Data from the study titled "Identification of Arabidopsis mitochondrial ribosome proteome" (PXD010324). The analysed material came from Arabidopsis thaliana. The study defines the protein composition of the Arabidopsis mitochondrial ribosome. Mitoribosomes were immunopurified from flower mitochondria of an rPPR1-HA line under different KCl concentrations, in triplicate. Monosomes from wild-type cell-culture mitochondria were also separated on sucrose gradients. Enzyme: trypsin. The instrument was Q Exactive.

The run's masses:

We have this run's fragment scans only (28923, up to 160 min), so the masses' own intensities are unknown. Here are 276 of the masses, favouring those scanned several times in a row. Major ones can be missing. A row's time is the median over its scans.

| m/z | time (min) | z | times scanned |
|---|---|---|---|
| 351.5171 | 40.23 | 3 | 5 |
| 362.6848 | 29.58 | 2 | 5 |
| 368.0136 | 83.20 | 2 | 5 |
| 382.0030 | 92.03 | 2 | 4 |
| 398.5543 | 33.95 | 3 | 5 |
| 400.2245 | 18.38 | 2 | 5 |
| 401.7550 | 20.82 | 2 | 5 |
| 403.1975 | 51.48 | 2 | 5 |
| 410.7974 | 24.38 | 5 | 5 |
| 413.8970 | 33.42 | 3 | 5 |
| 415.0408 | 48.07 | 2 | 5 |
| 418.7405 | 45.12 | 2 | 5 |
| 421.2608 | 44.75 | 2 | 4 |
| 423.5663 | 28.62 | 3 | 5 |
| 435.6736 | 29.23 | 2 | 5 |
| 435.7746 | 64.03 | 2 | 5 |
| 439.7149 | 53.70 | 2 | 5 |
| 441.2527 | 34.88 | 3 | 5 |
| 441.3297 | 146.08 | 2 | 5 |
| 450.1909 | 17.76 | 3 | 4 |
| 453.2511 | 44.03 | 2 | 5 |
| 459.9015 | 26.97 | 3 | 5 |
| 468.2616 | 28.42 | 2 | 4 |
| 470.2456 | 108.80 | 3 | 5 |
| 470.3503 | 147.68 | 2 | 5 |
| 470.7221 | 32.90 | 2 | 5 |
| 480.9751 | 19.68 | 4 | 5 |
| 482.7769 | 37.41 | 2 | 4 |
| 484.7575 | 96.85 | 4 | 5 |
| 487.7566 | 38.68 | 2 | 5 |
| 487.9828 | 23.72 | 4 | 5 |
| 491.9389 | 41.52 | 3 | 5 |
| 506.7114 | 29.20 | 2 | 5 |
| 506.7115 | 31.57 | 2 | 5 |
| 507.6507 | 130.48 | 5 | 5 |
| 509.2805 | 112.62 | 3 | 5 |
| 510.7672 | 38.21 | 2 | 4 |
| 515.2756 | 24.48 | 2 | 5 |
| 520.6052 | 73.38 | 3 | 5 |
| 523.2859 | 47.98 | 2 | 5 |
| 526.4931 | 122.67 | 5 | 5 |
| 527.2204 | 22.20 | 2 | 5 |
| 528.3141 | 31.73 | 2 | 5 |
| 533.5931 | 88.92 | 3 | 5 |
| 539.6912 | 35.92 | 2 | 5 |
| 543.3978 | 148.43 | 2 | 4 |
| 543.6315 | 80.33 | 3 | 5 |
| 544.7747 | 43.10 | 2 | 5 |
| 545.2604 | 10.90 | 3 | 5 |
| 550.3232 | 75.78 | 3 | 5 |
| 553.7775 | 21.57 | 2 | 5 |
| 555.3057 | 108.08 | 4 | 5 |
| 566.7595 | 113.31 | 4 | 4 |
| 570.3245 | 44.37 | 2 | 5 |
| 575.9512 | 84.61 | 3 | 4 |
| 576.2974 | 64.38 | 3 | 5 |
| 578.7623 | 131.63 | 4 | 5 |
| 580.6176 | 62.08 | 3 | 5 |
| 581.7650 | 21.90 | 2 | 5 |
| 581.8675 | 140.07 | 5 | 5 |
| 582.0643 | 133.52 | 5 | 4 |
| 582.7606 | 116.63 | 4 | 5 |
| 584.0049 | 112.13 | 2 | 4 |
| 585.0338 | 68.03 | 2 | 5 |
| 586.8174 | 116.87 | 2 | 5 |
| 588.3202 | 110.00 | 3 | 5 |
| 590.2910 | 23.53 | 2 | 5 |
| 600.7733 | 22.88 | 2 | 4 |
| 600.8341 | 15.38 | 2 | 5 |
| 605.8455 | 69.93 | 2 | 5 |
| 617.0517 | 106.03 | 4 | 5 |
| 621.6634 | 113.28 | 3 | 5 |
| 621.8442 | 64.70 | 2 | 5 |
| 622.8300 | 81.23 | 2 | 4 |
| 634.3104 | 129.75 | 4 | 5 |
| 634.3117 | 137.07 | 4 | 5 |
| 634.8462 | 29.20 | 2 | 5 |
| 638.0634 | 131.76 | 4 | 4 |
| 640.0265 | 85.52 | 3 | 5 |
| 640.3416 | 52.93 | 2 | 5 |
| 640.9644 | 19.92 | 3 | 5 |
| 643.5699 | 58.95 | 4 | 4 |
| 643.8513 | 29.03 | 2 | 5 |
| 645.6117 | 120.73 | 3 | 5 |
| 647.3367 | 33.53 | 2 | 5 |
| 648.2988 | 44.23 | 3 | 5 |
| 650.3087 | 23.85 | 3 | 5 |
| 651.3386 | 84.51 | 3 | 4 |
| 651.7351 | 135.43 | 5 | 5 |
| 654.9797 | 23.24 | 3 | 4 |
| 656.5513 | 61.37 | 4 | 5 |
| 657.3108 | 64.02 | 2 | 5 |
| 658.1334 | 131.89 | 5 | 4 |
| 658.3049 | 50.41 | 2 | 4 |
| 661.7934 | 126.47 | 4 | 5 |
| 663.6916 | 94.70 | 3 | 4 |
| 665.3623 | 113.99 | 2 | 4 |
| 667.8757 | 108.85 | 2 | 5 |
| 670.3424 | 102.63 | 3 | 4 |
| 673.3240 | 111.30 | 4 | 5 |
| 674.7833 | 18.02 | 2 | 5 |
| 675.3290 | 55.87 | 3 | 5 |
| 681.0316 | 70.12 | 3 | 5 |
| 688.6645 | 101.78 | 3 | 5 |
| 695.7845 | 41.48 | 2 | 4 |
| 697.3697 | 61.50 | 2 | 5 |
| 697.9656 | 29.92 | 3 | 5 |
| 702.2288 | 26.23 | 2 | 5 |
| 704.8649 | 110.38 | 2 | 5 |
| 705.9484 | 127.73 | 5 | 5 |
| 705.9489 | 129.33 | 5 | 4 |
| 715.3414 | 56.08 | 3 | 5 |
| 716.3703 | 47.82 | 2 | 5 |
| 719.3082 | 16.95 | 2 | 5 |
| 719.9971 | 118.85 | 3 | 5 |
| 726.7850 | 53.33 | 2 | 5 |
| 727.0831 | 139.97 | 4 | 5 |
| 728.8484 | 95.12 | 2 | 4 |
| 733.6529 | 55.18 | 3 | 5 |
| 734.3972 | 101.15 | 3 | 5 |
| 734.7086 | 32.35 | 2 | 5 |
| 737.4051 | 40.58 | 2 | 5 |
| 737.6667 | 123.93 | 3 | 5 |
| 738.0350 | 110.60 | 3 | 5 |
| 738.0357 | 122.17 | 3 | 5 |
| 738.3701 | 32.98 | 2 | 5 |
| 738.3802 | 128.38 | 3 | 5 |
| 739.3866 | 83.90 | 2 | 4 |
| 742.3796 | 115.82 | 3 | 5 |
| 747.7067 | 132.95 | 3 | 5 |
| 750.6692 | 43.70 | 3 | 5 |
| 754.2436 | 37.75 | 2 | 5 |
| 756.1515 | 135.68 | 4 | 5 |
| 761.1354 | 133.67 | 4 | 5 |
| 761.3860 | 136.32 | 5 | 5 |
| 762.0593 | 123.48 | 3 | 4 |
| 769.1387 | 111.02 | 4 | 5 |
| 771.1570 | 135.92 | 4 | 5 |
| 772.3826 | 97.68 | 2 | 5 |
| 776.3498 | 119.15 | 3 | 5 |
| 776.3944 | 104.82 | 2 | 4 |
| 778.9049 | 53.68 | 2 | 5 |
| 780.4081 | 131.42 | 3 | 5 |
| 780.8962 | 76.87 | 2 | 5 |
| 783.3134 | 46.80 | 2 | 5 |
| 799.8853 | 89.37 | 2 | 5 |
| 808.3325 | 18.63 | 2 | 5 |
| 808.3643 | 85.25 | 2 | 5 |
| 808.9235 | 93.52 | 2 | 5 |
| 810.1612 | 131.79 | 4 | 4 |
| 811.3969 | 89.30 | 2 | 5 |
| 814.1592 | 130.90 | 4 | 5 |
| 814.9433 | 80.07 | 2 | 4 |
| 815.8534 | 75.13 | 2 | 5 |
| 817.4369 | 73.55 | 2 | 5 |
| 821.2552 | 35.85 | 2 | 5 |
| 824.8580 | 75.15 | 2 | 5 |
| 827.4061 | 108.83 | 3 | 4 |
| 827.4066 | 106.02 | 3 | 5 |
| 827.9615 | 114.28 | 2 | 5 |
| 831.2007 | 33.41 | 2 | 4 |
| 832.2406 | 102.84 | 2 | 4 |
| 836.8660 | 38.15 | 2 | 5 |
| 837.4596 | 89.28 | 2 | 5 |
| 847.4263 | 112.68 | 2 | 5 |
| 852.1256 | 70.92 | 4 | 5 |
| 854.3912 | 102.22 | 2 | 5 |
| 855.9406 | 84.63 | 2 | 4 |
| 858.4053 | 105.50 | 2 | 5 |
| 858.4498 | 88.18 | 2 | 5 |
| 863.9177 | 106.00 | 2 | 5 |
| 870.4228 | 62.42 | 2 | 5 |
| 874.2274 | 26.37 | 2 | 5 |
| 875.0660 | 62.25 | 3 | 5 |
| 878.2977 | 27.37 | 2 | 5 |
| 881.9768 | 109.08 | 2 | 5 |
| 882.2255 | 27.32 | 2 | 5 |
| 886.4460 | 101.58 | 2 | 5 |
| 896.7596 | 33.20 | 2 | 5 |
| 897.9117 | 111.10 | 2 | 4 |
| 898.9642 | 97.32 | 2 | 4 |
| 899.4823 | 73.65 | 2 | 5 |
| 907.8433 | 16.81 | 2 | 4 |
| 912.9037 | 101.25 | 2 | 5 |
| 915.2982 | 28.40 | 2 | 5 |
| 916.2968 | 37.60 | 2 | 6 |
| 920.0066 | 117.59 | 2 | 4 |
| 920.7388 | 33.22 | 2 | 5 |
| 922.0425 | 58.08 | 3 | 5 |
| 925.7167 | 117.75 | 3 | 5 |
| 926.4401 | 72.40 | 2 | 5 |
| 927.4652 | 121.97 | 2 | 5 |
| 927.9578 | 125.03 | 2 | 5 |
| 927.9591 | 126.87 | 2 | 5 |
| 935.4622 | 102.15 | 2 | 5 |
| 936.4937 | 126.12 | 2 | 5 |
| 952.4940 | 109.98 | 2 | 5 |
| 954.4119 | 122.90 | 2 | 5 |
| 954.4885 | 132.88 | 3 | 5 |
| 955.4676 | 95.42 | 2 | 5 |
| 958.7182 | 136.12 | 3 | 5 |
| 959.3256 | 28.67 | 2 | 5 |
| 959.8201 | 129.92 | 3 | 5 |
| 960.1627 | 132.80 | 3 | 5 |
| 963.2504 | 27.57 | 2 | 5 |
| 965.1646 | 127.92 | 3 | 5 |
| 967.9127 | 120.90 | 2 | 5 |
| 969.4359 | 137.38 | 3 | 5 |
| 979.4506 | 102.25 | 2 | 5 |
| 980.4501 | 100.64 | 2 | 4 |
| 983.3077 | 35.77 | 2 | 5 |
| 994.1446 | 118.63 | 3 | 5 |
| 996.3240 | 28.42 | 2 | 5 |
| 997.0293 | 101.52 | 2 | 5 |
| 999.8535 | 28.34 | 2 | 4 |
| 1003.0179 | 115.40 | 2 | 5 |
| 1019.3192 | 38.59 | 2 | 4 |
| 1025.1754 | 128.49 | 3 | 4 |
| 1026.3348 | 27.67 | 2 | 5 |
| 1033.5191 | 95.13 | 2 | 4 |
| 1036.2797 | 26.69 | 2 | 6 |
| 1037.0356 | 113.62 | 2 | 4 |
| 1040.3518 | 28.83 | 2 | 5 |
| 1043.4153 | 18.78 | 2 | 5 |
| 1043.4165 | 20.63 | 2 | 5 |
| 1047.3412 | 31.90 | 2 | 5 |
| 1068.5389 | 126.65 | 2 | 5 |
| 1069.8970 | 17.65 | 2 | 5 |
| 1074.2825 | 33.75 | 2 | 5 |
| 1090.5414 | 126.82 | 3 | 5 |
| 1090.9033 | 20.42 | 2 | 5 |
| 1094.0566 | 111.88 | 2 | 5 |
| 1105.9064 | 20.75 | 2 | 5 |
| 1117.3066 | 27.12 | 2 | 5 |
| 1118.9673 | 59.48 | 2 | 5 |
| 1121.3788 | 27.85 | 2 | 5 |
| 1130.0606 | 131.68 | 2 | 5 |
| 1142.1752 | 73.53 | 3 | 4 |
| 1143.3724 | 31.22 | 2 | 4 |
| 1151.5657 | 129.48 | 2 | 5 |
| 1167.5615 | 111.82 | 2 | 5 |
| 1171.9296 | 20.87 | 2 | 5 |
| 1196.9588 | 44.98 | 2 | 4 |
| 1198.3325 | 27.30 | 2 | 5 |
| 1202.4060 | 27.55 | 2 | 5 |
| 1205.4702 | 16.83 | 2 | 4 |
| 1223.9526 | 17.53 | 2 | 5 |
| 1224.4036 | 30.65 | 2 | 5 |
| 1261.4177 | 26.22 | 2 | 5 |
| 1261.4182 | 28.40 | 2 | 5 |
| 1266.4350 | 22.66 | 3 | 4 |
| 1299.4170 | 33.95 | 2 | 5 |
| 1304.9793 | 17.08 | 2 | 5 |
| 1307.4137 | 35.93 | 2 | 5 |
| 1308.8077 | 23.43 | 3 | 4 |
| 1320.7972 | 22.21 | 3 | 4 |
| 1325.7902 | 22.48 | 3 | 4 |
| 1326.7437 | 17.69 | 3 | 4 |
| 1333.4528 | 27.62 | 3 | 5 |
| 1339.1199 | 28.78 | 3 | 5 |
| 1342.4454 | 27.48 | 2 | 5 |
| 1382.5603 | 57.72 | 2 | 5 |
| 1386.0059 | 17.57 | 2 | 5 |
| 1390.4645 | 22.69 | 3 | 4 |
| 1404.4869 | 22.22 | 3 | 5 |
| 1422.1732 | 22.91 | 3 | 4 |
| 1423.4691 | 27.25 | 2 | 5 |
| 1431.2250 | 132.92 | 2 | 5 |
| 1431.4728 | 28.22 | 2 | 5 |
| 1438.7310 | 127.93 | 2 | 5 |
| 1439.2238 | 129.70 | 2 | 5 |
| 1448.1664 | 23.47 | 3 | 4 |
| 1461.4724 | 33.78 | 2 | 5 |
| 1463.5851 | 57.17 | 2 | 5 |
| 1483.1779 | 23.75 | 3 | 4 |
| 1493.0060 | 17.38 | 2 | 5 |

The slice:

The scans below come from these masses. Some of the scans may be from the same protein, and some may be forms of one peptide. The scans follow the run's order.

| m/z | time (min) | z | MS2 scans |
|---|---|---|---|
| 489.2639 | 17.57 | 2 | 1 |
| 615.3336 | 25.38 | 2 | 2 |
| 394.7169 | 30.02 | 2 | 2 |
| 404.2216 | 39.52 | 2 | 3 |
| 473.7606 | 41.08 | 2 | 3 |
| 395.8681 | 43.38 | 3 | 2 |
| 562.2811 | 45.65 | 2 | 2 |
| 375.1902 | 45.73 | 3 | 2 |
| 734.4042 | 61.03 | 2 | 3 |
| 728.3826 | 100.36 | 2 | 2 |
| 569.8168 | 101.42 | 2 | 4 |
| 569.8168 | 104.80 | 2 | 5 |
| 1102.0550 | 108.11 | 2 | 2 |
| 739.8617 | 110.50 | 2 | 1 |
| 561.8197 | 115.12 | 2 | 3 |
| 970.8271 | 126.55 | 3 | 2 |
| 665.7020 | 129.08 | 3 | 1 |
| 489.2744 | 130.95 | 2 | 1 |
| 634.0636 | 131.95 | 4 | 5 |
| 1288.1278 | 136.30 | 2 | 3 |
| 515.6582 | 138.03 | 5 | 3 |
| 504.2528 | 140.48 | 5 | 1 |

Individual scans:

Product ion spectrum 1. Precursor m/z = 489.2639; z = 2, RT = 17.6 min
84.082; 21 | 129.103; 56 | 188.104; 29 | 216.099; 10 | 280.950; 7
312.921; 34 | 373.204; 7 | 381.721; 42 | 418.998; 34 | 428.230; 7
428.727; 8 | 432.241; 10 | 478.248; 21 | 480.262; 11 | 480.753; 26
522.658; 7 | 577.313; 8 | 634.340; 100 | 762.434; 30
Peak assignments: {"478.248": "y4", "577.313": "y5 +V", "634.340": "y6 +G", "762.434": "y7 +K", "381.721": "y7^2", "432.241": "y8^2 +T", "216.099": "b2 +NT", "373.204": "y7-17^2", "188.104": "a2", "480.262": "prec-18^2", "480.753": "prec-17^2", "84.082": "imm K-17"}
Peptide candidates:
  NTKGVTAMR, probability 99%

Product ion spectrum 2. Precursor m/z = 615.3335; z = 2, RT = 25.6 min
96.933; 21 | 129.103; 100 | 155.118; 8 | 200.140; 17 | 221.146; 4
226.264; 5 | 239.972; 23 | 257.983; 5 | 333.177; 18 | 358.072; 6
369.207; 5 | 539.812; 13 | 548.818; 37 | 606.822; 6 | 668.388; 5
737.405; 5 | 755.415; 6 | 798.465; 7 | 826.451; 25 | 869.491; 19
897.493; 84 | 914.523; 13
Peak assignments: {"333.177": "y3 +KAD", "668.388": "b7", "755.415": "b8 +S", "826.451": "b9 +A", "897.493": "b10 +A", "548.818": "b12^2 +KA", "737.405": "b8-18", "369.207": "b8-18^2", "539.812": "b12-18^2", "869.491": "a10", "606.822": "prec-17^2", "200.140": "internal AK"}
Peptide candidates:
  LRGQAAASAAKAD, probability 90%

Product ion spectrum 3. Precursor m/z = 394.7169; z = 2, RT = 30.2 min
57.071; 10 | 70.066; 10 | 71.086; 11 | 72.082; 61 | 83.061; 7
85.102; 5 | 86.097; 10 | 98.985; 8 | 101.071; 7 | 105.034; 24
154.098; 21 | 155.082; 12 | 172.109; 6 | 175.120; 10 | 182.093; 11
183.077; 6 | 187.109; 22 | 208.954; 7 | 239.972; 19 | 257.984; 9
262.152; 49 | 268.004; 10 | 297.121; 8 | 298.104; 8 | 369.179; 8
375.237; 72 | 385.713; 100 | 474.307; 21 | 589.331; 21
Peak assignments: {"175.120": "y1 +R", "262.152": "y2 +S", "375.237": "y3 +L", "474.307": "y4 +V", "589.331": "y5 +D", "182.093": "b2-18", "183.077": "b2-17", "297.121": "b3-18", "298.104": "b3-17", "101.071": "a1", "172.109": "a2", "385.713": "prec-18^2", "72.082": "imm V", "86.097": "imm L/I"}
Peptide candidates:
  QADVLSR, probability 95%

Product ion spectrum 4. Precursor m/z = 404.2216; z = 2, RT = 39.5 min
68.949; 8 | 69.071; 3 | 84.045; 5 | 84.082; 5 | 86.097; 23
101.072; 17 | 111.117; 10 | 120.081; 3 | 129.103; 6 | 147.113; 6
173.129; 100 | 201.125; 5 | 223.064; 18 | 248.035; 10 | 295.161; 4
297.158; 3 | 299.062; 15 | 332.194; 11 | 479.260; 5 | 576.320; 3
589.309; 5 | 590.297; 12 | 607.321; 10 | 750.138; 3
Peak assignments: {"147.113": "y1 +K", "332.194": "y3 +GQ", "479.260": "y4 +F", "607.321": "y5 +Q", "201.125": "b2 +SI", "129.103": "y1-18", "590.297": "y5-17", "173.129": "a2", "84.045": "imm Q-17", "84.082": "imm K-17", "86.097": "imm L/I", "101.072": "imm Q", "120.081": "imm F"}
Peptide candidates:
  SIQFGQK, probability 80%

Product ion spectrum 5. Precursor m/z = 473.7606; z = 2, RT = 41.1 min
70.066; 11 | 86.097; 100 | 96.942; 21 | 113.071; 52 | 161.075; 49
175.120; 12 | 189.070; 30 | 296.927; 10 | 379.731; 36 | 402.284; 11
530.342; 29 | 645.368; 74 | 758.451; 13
Peak assignments: {"175.120": "y1 +R", "402.284": "y3 +VK", "530.342": "y4 +Q", "645.368": "y5 +D", "758.451": "y6 +I", "379.731": "y6^2", "189.070": "b2 +GM", "161.075": "a2", "86.097": "imm L/I"}
Peptide candidates:
  GMIDQVKR, probability 99%

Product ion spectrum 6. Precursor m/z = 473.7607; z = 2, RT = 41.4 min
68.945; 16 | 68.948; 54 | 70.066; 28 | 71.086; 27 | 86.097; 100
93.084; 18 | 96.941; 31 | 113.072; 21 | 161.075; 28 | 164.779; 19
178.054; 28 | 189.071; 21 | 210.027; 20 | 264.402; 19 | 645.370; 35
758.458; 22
Same precursor as scan 5 and at about the same time. Recurring here: scan 5's b2, y5 and y6.
Peak assignments: {"645.370": "y5", "758.458": "y6 +I", "189.071": "b2 +GM", "161.075": "a2", "86.097": "imm L/I"}
Peptide candidates:
  GMIDQVKR, probability 90%

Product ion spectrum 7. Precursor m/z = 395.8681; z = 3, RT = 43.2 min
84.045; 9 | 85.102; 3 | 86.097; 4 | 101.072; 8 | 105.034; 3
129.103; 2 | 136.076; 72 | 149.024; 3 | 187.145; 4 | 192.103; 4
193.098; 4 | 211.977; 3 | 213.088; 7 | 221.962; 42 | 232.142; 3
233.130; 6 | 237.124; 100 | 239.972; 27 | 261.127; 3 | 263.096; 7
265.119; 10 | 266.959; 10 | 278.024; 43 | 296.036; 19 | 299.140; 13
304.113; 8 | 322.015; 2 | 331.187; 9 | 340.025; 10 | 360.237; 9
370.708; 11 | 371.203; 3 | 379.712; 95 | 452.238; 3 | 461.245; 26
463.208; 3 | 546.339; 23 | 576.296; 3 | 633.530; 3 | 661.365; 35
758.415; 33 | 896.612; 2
Peak assignments: {"232.142": "y2 +GR", "360.237": "y3 +K", "546.339": "y5 +SV", "661.365": "y6 +D", "331.187": "y6^2", "758.415": "y7 +P", "379.712": "y7^2", "461.245": "y8^2 +Y", "265.119": "b2 +TY", "370.708": "y7-18^2", "371.203": "y7-17^2", "452.238": "y8-18^2", "237.124": "a2", "213.088": "internal PD", "233.130": "internal YP-28", "261.127": "internal YP", "136.076": "imm Y"}
Peptide candidates:
  TYYPDSVKGR, probability 99%

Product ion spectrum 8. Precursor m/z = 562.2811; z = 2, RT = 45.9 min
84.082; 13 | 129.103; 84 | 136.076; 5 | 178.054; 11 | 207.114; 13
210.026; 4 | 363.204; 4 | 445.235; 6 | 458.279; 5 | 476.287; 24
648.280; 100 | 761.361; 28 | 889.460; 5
Peak assignments: {"648.280": "y5", "761.361": "y6 +I", "889.460": "y7 +K", "445.235": "y7^2", "363.204": "b3 +AYK", "476.287": "b4 +I", "458.279": "b4-18", "207.114": "a2", "84.082": "imm K-17", "136.076": "imm Y"}
Peptide candidates:
  AYKIPEC(cam)SR, probability 90%

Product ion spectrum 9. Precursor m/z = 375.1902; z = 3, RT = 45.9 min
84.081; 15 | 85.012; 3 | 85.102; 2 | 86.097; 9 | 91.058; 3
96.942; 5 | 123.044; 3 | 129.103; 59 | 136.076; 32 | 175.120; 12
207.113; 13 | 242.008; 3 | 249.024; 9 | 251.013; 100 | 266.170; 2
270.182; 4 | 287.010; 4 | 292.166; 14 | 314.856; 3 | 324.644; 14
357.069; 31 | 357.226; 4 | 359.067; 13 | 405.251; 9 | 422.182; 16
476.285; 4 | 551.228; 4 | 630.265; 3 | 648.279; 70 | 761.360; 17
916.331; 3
Same neutral mass as scan 8, in a different charge state and at about the same time. Recurring here: that scan's b4, y5 and y6.
Peak assignments: {"175.120": "y1 +R", "422.182": "y3 +C(cam)S", "551.228": "y4 +E", "648.279": "y5 +P", "324.644": "y5^2", "761.360": "y6 +I", "476.285": "b4", "630.265": "y5-18", "207.113": "a2", "405.251": "internal YKI", "84.081": "imm K-17", "86.097": "imm L/I", "136.076": "imm Y"}
Peptide candidates:
  AYKIPEC(cam)SR, probability 99%

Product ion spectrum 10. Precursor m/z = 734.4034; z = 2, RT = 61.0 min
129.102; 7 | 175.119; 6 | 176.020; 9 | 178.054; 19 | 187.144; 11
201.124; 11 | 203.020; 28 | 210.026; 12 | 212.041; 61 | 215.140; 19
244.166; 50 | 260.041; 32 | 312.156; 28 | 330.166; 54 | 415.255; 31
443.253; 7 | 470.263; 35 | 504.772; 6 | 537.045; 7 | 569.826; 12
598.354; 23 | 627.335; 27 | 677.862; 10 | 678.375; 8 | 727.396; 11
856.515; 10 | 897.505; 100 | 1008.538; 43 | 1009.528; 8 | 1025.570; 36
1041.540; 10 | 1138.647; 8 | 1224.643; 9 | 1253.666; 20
Peak assignments: {"244.166": "y2 +PK", "470.263": "y4 +PE", "598.354": "y5 +K", "727.396": "y6 +E", "897.505": "y8 +GI", "1025.570": "y9 +Q", "1138.647": "y10 +I", "569.826": "y10^2", "1253.666": "y11 +D", "627.335": "y11^2", "677.862": "y12^2 +T", "215.140": "b2 +IT", "330.166": "b3 +D", "443.253": "b4 +I", "1224.643": "b11", "129.102": "y1-18", "1008.538": "y9-17", "504.772": "y9-17^2", "312.156": "b3-18", "187.144": "a2", "415.255": "a4"}
Peptide candidates:
  ITDIQGIEKPEPK, probability 99%

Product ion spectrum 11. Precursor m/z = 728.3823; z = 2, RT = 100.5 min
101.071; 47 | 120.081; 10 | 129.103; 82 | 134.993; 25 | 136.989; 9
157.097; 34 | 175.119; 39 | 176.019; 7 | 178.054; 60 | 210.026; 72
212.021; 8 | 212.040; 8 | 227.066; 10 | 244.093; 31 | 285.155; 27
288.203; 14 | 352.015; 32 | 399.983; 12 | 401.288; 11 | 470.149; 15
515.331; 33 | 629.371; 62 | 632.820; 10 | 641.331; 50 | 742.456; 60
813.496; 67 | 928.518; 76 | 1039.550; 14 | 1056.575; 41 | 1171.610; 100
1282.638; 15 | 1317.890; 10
Peak assignments: {"175.119": "y1 +R", "288.203": "y2 +I", "401.288": "y3 +L", "515.331": "y4 +N", "629.371": "y5 +N", "742.456": "y6 +L", "813.496": "y7 +A", "928.518": "y8 +D", "1056.575": "y9 +Q", "1171.610": "y10 +D", "157.097": "b2 +GV", "285.155": "b3 +Q", "1039.550": "y9-17", "1282.638": "y11-17", "641.331": "y11-18^2", "129.103": "a2", "244.093": "internal QD", "101.071": "imm Q"}
Peptide candidates:
  GVQDQDALNNLIR, probability 99%

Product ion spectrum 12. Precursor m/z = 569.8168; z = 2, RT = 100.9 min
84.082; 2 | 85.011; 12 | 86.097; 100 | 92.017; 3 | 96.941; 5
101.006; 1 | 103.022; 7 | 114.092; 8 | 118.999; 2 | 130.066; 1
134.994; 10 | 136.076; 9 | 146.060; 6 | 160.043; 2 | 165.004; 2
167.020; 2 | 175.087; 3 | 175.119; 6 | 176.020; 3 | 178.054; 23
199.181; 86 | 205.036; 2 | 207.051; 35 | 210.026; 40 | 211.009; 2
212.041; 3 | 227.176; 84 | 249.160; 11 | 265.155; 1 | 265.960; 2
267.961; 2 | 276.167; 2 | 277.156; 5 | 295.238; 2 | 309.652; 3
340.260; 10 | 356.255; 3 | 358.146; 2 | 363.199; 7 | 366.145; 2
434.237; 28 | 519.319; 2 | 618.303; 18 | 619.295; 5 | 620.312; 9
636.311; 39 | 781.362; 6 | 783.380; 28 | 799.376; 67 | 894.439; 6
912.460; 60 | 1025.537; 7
Peak assignments: {"175.119": "y1 +R", "276.167": "y2 +T", "799.376": "y6", "912.460": "y7 +L", "1025.537": "y8 +L", "227.176": "b2 +IL", "340.260": "b3 +L", "781.362": "y6-18", "894.439": "y7-18", "199.181": "a2", "86.097": "imm L/I"}
Peptide candidates:
  ILLFTQM(ox)TR, probability 90%

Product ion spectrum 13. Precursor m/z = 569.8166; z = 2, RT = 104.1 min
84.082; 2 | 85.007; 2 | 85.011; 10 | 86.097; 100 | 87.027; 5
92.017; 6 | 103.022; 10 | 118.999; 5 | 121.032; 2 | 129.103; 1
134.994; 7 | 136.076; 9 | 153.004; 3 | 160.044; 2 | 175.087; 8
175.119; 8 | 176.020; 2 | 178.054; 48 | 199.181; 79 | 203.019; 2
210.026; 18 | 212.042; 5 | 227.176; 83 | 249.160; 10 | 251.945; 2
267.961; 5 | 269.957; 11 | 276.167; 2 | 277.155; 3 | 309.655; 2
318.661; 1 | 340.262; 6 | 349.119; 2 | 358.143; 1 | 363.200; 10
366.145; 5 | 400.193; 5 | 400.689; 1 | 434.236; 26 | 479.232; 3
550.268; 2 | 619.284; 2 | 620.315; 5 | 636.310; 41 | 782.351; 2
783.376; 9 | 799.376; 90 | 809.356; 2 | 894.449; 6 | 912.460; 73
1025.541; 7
Same precursor as scan 12, but 3 min later. Recurring here: that scan's b2, b3, y1, y2, y6, y7 and y8.
Peak assignments: {"175.119": "y1 +R", "276.167": "y2 +T", "799.376": "y6", "400.193": "y6^2", "912.460": "y7 +L", "1025.541": "y8 +L", "227.176": "b2 +IL", "340.262": "b3 +L", "782.351": "y6-17", "894.449": "y7-18", "199.181": "a2", "86.097": "imm L/I"}
Peptide candidates:
  ILLFTQM(ox)TR, probability 90%

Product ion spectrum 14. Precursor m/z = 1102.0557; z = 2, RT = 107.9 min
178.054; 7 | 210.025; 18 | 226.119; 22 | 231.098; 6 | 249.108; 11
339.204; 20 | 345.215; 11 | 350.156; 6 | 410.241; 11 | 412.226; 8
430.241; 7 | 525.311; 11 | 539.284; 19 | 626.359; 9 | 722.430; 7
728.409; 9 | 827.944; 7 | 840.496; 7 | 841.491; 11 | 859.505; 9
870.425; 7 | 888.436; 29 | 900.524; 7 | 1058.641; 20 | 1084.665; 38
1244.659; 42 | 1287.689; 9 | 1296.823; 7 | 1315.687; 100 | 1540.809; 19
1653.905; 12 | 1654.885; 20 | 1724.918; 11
Peak assignments: {"249.108": "y2 +TE", "350.156": "y3 +T", "888.436": "y8", "900.524": "b8", "1244.659": "b11 +QSE", "1315.687": "b12 +A", "1540.809": "b14 +PQ", "1653.905": "b15 +L", "1724.918": "b16 +A", "231.098": "y2-18", "870.425": "y8-18", "1287.689": "a12", "226.119": "internal PQ", "339.204": "internal PQL", "410.241": "internal APQL", "539.284": "internal PQLAE"}
Peptide candidates:
  ISTLESLRQSEAPQLAETTE, probability 90%

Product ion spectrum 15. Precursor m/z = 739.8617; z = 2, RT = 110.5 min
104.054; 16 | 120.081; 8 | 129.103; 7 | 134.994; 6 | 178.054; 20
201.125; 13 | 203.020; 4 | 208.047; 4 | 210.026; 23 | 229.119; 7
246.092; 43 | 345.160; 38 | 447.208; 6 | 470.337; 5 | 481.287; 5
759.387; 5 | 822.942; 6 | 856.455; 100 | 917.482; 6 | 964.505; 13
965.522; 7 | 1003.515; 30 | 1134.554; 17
Peak assignments: {"759.387": "y7", "856.455": "y8 +P", "1003.515": "y9 +F", "1134.554": "y10 +M", "246.092": "b2 +MN", "345.160": "b3 +V", "104.054": "imm M", "120.081": "imm F"}
Peptide candidates:
  MNVMFPSSAPELR, probability 90%

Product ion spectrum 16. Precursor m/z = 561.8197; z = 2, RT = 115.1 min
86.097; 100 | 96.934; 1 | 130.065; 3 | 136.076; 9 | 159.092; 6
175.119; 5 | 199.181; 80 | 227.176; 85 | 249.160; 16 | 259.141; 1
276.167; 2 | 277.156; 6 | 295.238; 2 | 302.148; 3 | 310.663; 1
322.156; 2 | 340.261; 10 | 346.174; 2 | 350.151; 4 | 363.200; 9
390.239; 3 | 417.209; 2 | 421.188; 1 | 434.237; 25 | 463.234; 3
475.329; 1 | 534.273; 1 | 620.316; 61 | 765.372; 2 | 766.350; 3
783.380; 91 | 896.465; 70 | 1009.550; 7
Relative to scan 13, this peptide measures about 15.99 Da lighter. The peaks in common include that scan's b2, b3, y1 and y2. Moved by the same mass: that scan's y6 to 783.380, y7 to 896.465, y8 to 1009.550.
Peak assignments: {"175.119": "y1 +R", "276.167": "y2 +T", "783.380": "y6", "896.465": "y7 +L", "1009.550": "y8 +L", "227.176": "b2 +IL", "340.261": "b3 +L", "259.141": "y2-17", "765.372": "y6-18", "766.350": "y6-17", "199.181": "a2", "86.097": "imm L/I"}
Peptide candidates:
  ILLFTQMTR, probability 98%

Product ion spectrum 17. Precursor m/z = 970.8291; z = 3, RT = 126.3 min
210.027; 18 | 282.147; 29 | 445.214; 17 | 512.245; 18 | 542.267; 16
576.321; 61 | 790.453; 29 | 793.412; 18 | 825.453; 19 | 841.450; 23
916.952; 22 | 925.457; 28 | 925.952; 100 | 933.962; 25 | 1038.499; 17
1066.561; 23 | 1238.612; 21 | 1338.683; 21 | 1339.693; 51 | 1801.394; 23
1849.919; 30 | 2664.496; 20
Peak assignments: none made
Peptide candidates: no confident match

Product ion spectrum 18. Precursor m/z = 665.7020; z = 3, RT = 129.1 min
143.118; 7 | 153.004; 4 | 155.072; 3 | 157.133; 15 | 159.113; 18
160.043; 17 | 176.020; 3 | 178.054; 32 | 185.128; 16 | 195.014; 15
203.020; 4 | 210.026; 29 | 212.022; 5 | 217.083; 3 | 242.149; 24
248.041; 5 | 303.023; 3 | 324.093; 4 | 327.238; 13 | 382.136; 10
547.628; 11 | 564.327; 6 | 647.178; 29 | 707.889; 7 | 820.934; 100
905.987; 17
Peak assignments: {"564.327": "y10^2", "707.889": "y13^2 +TAD", "820.934": "y15^2 +PE", "905.987": "y17^2 +GI", "185.128": "b2 +AL", "242.149": "b3 +G", "157.133": "a2"}
Peptide candidates:
  ALGIPETADEAEALGIIRR, probability 90%

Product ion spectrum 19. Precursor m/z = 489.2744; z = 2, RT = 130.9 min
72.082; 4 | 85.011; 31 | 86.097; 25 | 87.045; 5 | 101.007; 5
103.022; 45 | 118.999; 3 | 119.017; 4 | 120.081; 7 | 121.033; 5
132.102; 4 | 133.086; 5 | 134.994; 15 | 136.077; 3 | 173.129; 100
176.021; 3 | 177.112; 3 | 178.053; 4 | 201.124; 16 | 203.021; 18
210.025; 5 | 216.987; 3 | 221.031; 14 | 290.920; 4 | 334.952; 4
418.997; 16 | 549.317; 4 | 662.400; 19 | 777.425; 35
Peak assignments: {"132.102": "y1 +I", "549.317": "y4 +RNF", "662.400": "y5 +I", "777.425": "y6 +D", "201.124": "b2 +SL", "173.129": "a2", "86.097": "imm L/I", "120.081": "imm F"}
Peptide candidates:
  SLDIRNFI, probability 99%

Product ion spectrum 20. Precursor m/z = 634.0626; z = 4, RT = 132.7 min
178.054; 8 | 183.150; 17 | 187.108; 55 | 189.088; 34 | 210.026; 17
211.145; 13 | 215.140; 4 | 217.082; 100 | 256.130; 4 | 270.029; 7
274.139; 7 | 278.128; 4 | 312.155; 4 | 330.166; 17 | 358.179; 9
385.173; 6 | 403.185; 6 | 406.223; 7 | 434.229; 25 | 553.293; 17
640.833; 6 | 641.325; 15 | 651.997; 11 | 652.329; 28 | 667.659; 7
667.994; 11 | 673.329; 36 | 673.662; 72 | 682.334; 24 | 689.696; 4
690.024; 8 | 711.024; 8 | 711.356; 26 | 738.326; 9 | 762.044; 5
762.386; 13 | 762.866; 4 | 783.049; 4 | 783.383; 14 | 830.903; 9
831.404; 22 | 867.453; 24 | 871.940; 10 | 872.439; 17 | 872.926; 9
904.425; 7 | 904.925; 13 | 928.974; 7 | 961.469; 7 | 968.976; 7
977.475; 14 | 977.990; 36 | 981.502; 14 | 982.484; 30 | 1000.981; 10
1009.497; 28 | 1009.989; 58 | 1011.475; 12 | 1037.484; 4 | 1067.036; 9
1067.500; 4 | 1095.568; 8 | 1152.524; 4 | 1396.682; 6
Peak assignments: {"278.128": "y2 +CR", "406.223": "y3 +K", "553.293": "y4 +F", "682.334": "y5 +E", "867.453": "y7 +GK", "434.229": "y7^2", "981.502": "y8 +N", "640.833": "y10^2 +WL", "830.903": "y13^2 +HQD", "904.425": "y14^2 +M(ox)", "1009.497": "y16^2 +PI", "673.329": "y16^3", "711.024": "y17^3 +L", "783.049": "y19^3 +SE", "187.108": "b2 +SV", "274.139": "b3 +S", "403.185": "b4 +E", "1000.981": "y16-17^2", "256.130": "b3-18", "385.173": "b4-18", "312.155": "internal SEL-18", "330.166": "internal SEL", "358.179": "internal PIM(ox)", "738.326": "internal PIM(ox)HQD", "673.662": "y16^3 isotope", "904.925": "y14^2 isotope"}
Peptide candidates:
  SVSELPIM(ox)HQDWLNGKEFKCR, probability 98%

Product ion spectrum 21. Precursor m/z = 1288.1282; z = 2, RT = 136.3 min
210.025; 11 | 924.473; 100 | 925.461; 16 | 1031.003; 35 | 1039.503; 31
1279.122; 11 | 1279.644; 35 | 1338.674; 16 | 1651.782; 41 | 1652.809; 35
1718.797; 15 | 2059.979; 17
Peak assignments: {"924.473": "y7", "1039.503": "y8 +N(deam)", "1338.674": "y10 +WL", "1718.797": "y13 +HQD", "2059.979": "y16 +PIM", "1651.782": "b14", "1279.122": "prec-18^2"}
Peptide candidates:
  SVSELPIMHQDWLN(deam)GKEFKC(cam)R, probability 90%

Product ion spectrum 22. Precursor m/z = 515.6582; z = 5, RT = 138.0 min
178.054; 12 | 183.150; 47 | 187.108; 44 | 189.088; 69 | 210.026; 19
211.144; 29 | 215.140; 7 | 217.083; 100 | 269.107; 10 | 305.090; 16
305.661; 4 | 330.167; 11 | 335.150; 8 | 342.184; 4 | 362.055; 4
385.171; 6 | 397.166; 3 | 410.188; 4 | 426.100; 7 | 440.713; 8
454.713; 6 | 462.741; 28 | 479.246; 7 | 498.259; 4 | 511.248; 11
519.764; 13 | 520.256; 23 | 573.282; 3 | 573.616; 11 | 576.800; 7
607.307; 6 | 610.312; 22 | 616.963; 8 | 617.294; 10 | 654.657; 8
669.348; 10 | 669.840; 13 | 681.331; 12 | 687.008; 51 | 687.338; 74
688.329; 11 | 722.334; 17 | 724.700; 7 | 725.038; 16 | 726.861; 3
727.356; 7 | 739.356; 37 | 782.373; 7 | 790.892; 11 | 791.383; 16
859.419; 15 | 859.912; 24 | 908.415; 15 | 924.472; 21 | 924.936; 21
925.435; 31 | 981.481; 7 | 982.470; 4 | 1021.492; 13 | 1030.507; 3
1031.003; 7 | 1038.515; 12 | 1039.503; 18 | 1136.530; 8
Against scan 20, this peptide measures about 41.03 Da heavier. The peaks in common include that scan's b2. Moved by the same mass, divided by the ion's charge: that scan's y14^2 to 924.936, y16^3 to 687.008, y17^3 to 724.700.
Peak assignments: {"335.150": "y2 +C(cam)R", "610.312": "y4 +FK", "305.661": "y4^2", "739.356": "y5 +E", "924.472": "y7 +GK", "462.741": "y7^2", "1038.515": "y8 +N", "519.764": "y8^2", "669.348": "y10^2 +WL", "726.861": "y11^2 +D", "790.892": "y12^2 +Q", "859.419": "y13^2 +H", "573.282": "y13^3", "924.936": "y14^2 +M", "616.963": "y14^3", "981.481": "y15^2 +I", "654.657": "y15^3", "687.008": "y16^3 +P", "724.700": "y17^3 +L", "187.108": "b2 +SV", "722.334": "y5-17", "1021.492": "y8-17", "511.248": "y8-17^2", "782.373": "y12-17^2", "385.171": "b4-18", "498.259": "b5-18", "330.167": "internal SEL", "342.184": "internal PIM", "397.166": "internal MHQ", "479.246": "internal PIMH", "607.307": "internal PIMHQ", "617.294": "y14^3 isotope", "687.338": "y16^3 isotope", "725.038": "y17^3 isotope", "925.435": "y14^2 isotope"}
Peptide candidates:
  SVSELPIMHQDWLNGKEFKC(cam)R, probability 99%

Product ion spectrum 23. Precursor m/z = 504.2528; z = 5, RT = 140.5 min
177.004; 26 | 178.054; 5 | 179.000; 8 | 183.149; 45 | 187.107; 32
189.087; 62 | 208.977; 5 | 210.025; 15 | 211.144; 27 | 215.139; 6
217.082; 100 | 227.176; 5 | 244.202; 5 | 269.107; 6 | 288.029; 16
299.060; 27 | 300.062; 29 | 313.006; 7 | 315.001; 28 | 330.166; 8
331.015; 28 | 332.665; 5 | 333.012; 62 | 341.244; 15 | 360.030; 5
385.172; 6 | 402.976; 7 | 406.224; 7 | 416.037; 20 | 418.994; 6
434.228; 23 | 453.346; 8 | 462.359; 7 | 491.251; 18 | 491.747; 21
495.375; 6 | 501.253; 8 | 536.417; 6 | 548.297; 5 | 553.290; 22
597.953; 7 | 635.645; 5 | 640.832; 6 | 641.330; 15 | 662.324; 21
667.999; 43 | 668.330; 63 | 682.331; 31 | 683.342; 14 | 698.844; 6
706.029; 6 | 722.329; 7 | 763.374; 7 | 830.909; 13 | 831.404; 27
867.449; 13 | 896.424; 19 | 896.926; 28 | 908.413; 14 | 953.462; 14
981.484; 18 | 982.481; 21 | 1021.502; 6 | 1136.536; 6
Compared with scan 22, the neutral mass is about 57.03 Da lighter. Recurring here: scan 22's b2. Shifted by that mass, divided by the ion's charge: scan 22's y4 to 553.290, y5 to 682.331, y7 to 867.449, y7^2 to 434.228, y8 to 981.484.
Peak assignments: {"406.224": "y3 +KCR", "553.290": "y4 +F", "682.331": "y5 +E", "867.449": "y7 +GK", "434.228": "y7^2", "981.484": "y8 +N", "491.251": "y8^2", "640.832": "y10^2 +WL", "830.909": "y13^2 +HQD", "896.424": "y14^2 +M", "597.953": "y14^3", "635.645": "y15^3 +I", "667.999": "y16^3 +P", "187.107": "b2 +SV", "332.665": "y5-18^2", "385.172": "b4-18", "330.166": "internal SEL", "722.329": "internal PIMHQD", "668.330": "y16^3 isotope", "896.926": "y14^2 isotope", "982.481": "y8 isotope"}
Peptide candidates:
  SVSELPIMHQDWLNGKEFKCR, probability 99%

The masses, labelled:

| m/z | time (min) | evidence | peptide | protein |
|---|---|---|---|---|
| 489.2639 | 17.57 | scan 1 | NTKGVTAMR | GYRA |
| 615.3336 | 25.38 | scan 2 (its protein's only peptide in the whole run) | LRGQAAASAAKAD | RPL8A (rests on one peptide) |
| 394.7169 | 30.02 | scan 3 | QADVLSR | At2g37230 |
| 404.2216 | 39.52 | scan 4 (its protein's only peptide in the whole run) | SIQFGQK (uncertain) | RPS4A (or a close relative), if the peptide is right (rests on one peptide) |
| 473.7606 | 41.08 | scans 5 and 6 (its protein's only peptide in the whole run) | GMIDQVKR | Large ribosomal subunit protein uL30m (A0A178U792) (rests on one peptide) |
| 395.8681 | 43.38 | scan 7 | TYYPDSVKGR | - |
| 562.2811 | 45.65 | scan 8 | AYKIPEC(cam)SR | GYRA |
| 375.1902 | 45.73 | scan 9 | AYKIPEC(cam)SR | GYRA |
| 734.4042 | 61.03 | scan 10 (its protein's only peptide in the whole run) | ITDIQGIEKPEPK | RPL21M (rests on one peptide) |
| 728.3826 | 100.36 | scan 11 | GVQDQDALNNLIR | At2g37230 |
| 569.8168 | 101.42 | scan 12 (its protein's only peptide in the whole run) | ILLFTQM(ox)TR | DNA helicase (A0A7G2F8S7) (rests on one peptide) |
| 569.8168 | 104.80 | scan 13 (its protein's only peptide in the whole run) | ILLFTQM(ox)TR | DNA helicase (A0A7G2F8S7) (rests on one peptide) |
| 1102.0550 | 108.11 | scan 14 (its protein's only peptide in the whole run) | ISTLESLRQSEAPQLAETTE | hypothetical protein (A0A5S9YDZ0) (rests on one peptide) |
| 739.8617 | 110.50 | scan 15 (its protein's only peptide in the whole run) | MNVMFPSSAPELR | EMB2217 (rests on one peptide) |
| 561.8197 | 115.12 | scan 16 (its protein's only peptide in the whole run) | ILLFTQMTR | DNA helicase (A0A7G2F8S7) (rests on one peptide) |
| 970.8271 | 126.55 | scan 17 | unknown | - |
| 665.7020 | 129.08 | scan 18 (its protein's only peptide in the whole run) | ALGIPETADEAEALGIIRR | GLX2-4 (rests on one peptide) |
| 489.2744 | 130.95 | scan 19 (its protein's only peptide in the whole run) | SLDIRNFI | At2g21870 (rests on one peptide) |
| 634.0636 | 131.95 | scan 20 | SVSELPIM(ox)HQDWLNGKEFKCR | - |
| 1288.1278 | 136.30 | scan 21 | SVSELPIMHQDWLN(deam)GKEFKC(cam)R | - |
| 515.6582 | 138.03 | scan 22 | SVSELPIMHQDWLNGKEFKC(cam)R | - |
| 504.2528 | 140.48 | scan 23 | SVSELPIMHQDWLNGKEFKCR | - |

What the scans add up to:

- Scans 1, 8 and 9: 2 peptides of DNA gyrase subunit A, chloroplastic/mitochondrial (GYRA, Q9CAF6). These scans cover residues 666-674 and 779-787 of its 950 residues.
- Scans 3 and 11: 2 peptides of Large ribosomal subunit protein mL102 (rPPR5) (At2g37230, Q9ZUU3). These scans cover residues 504-516 and 735-741 of its 757 residues.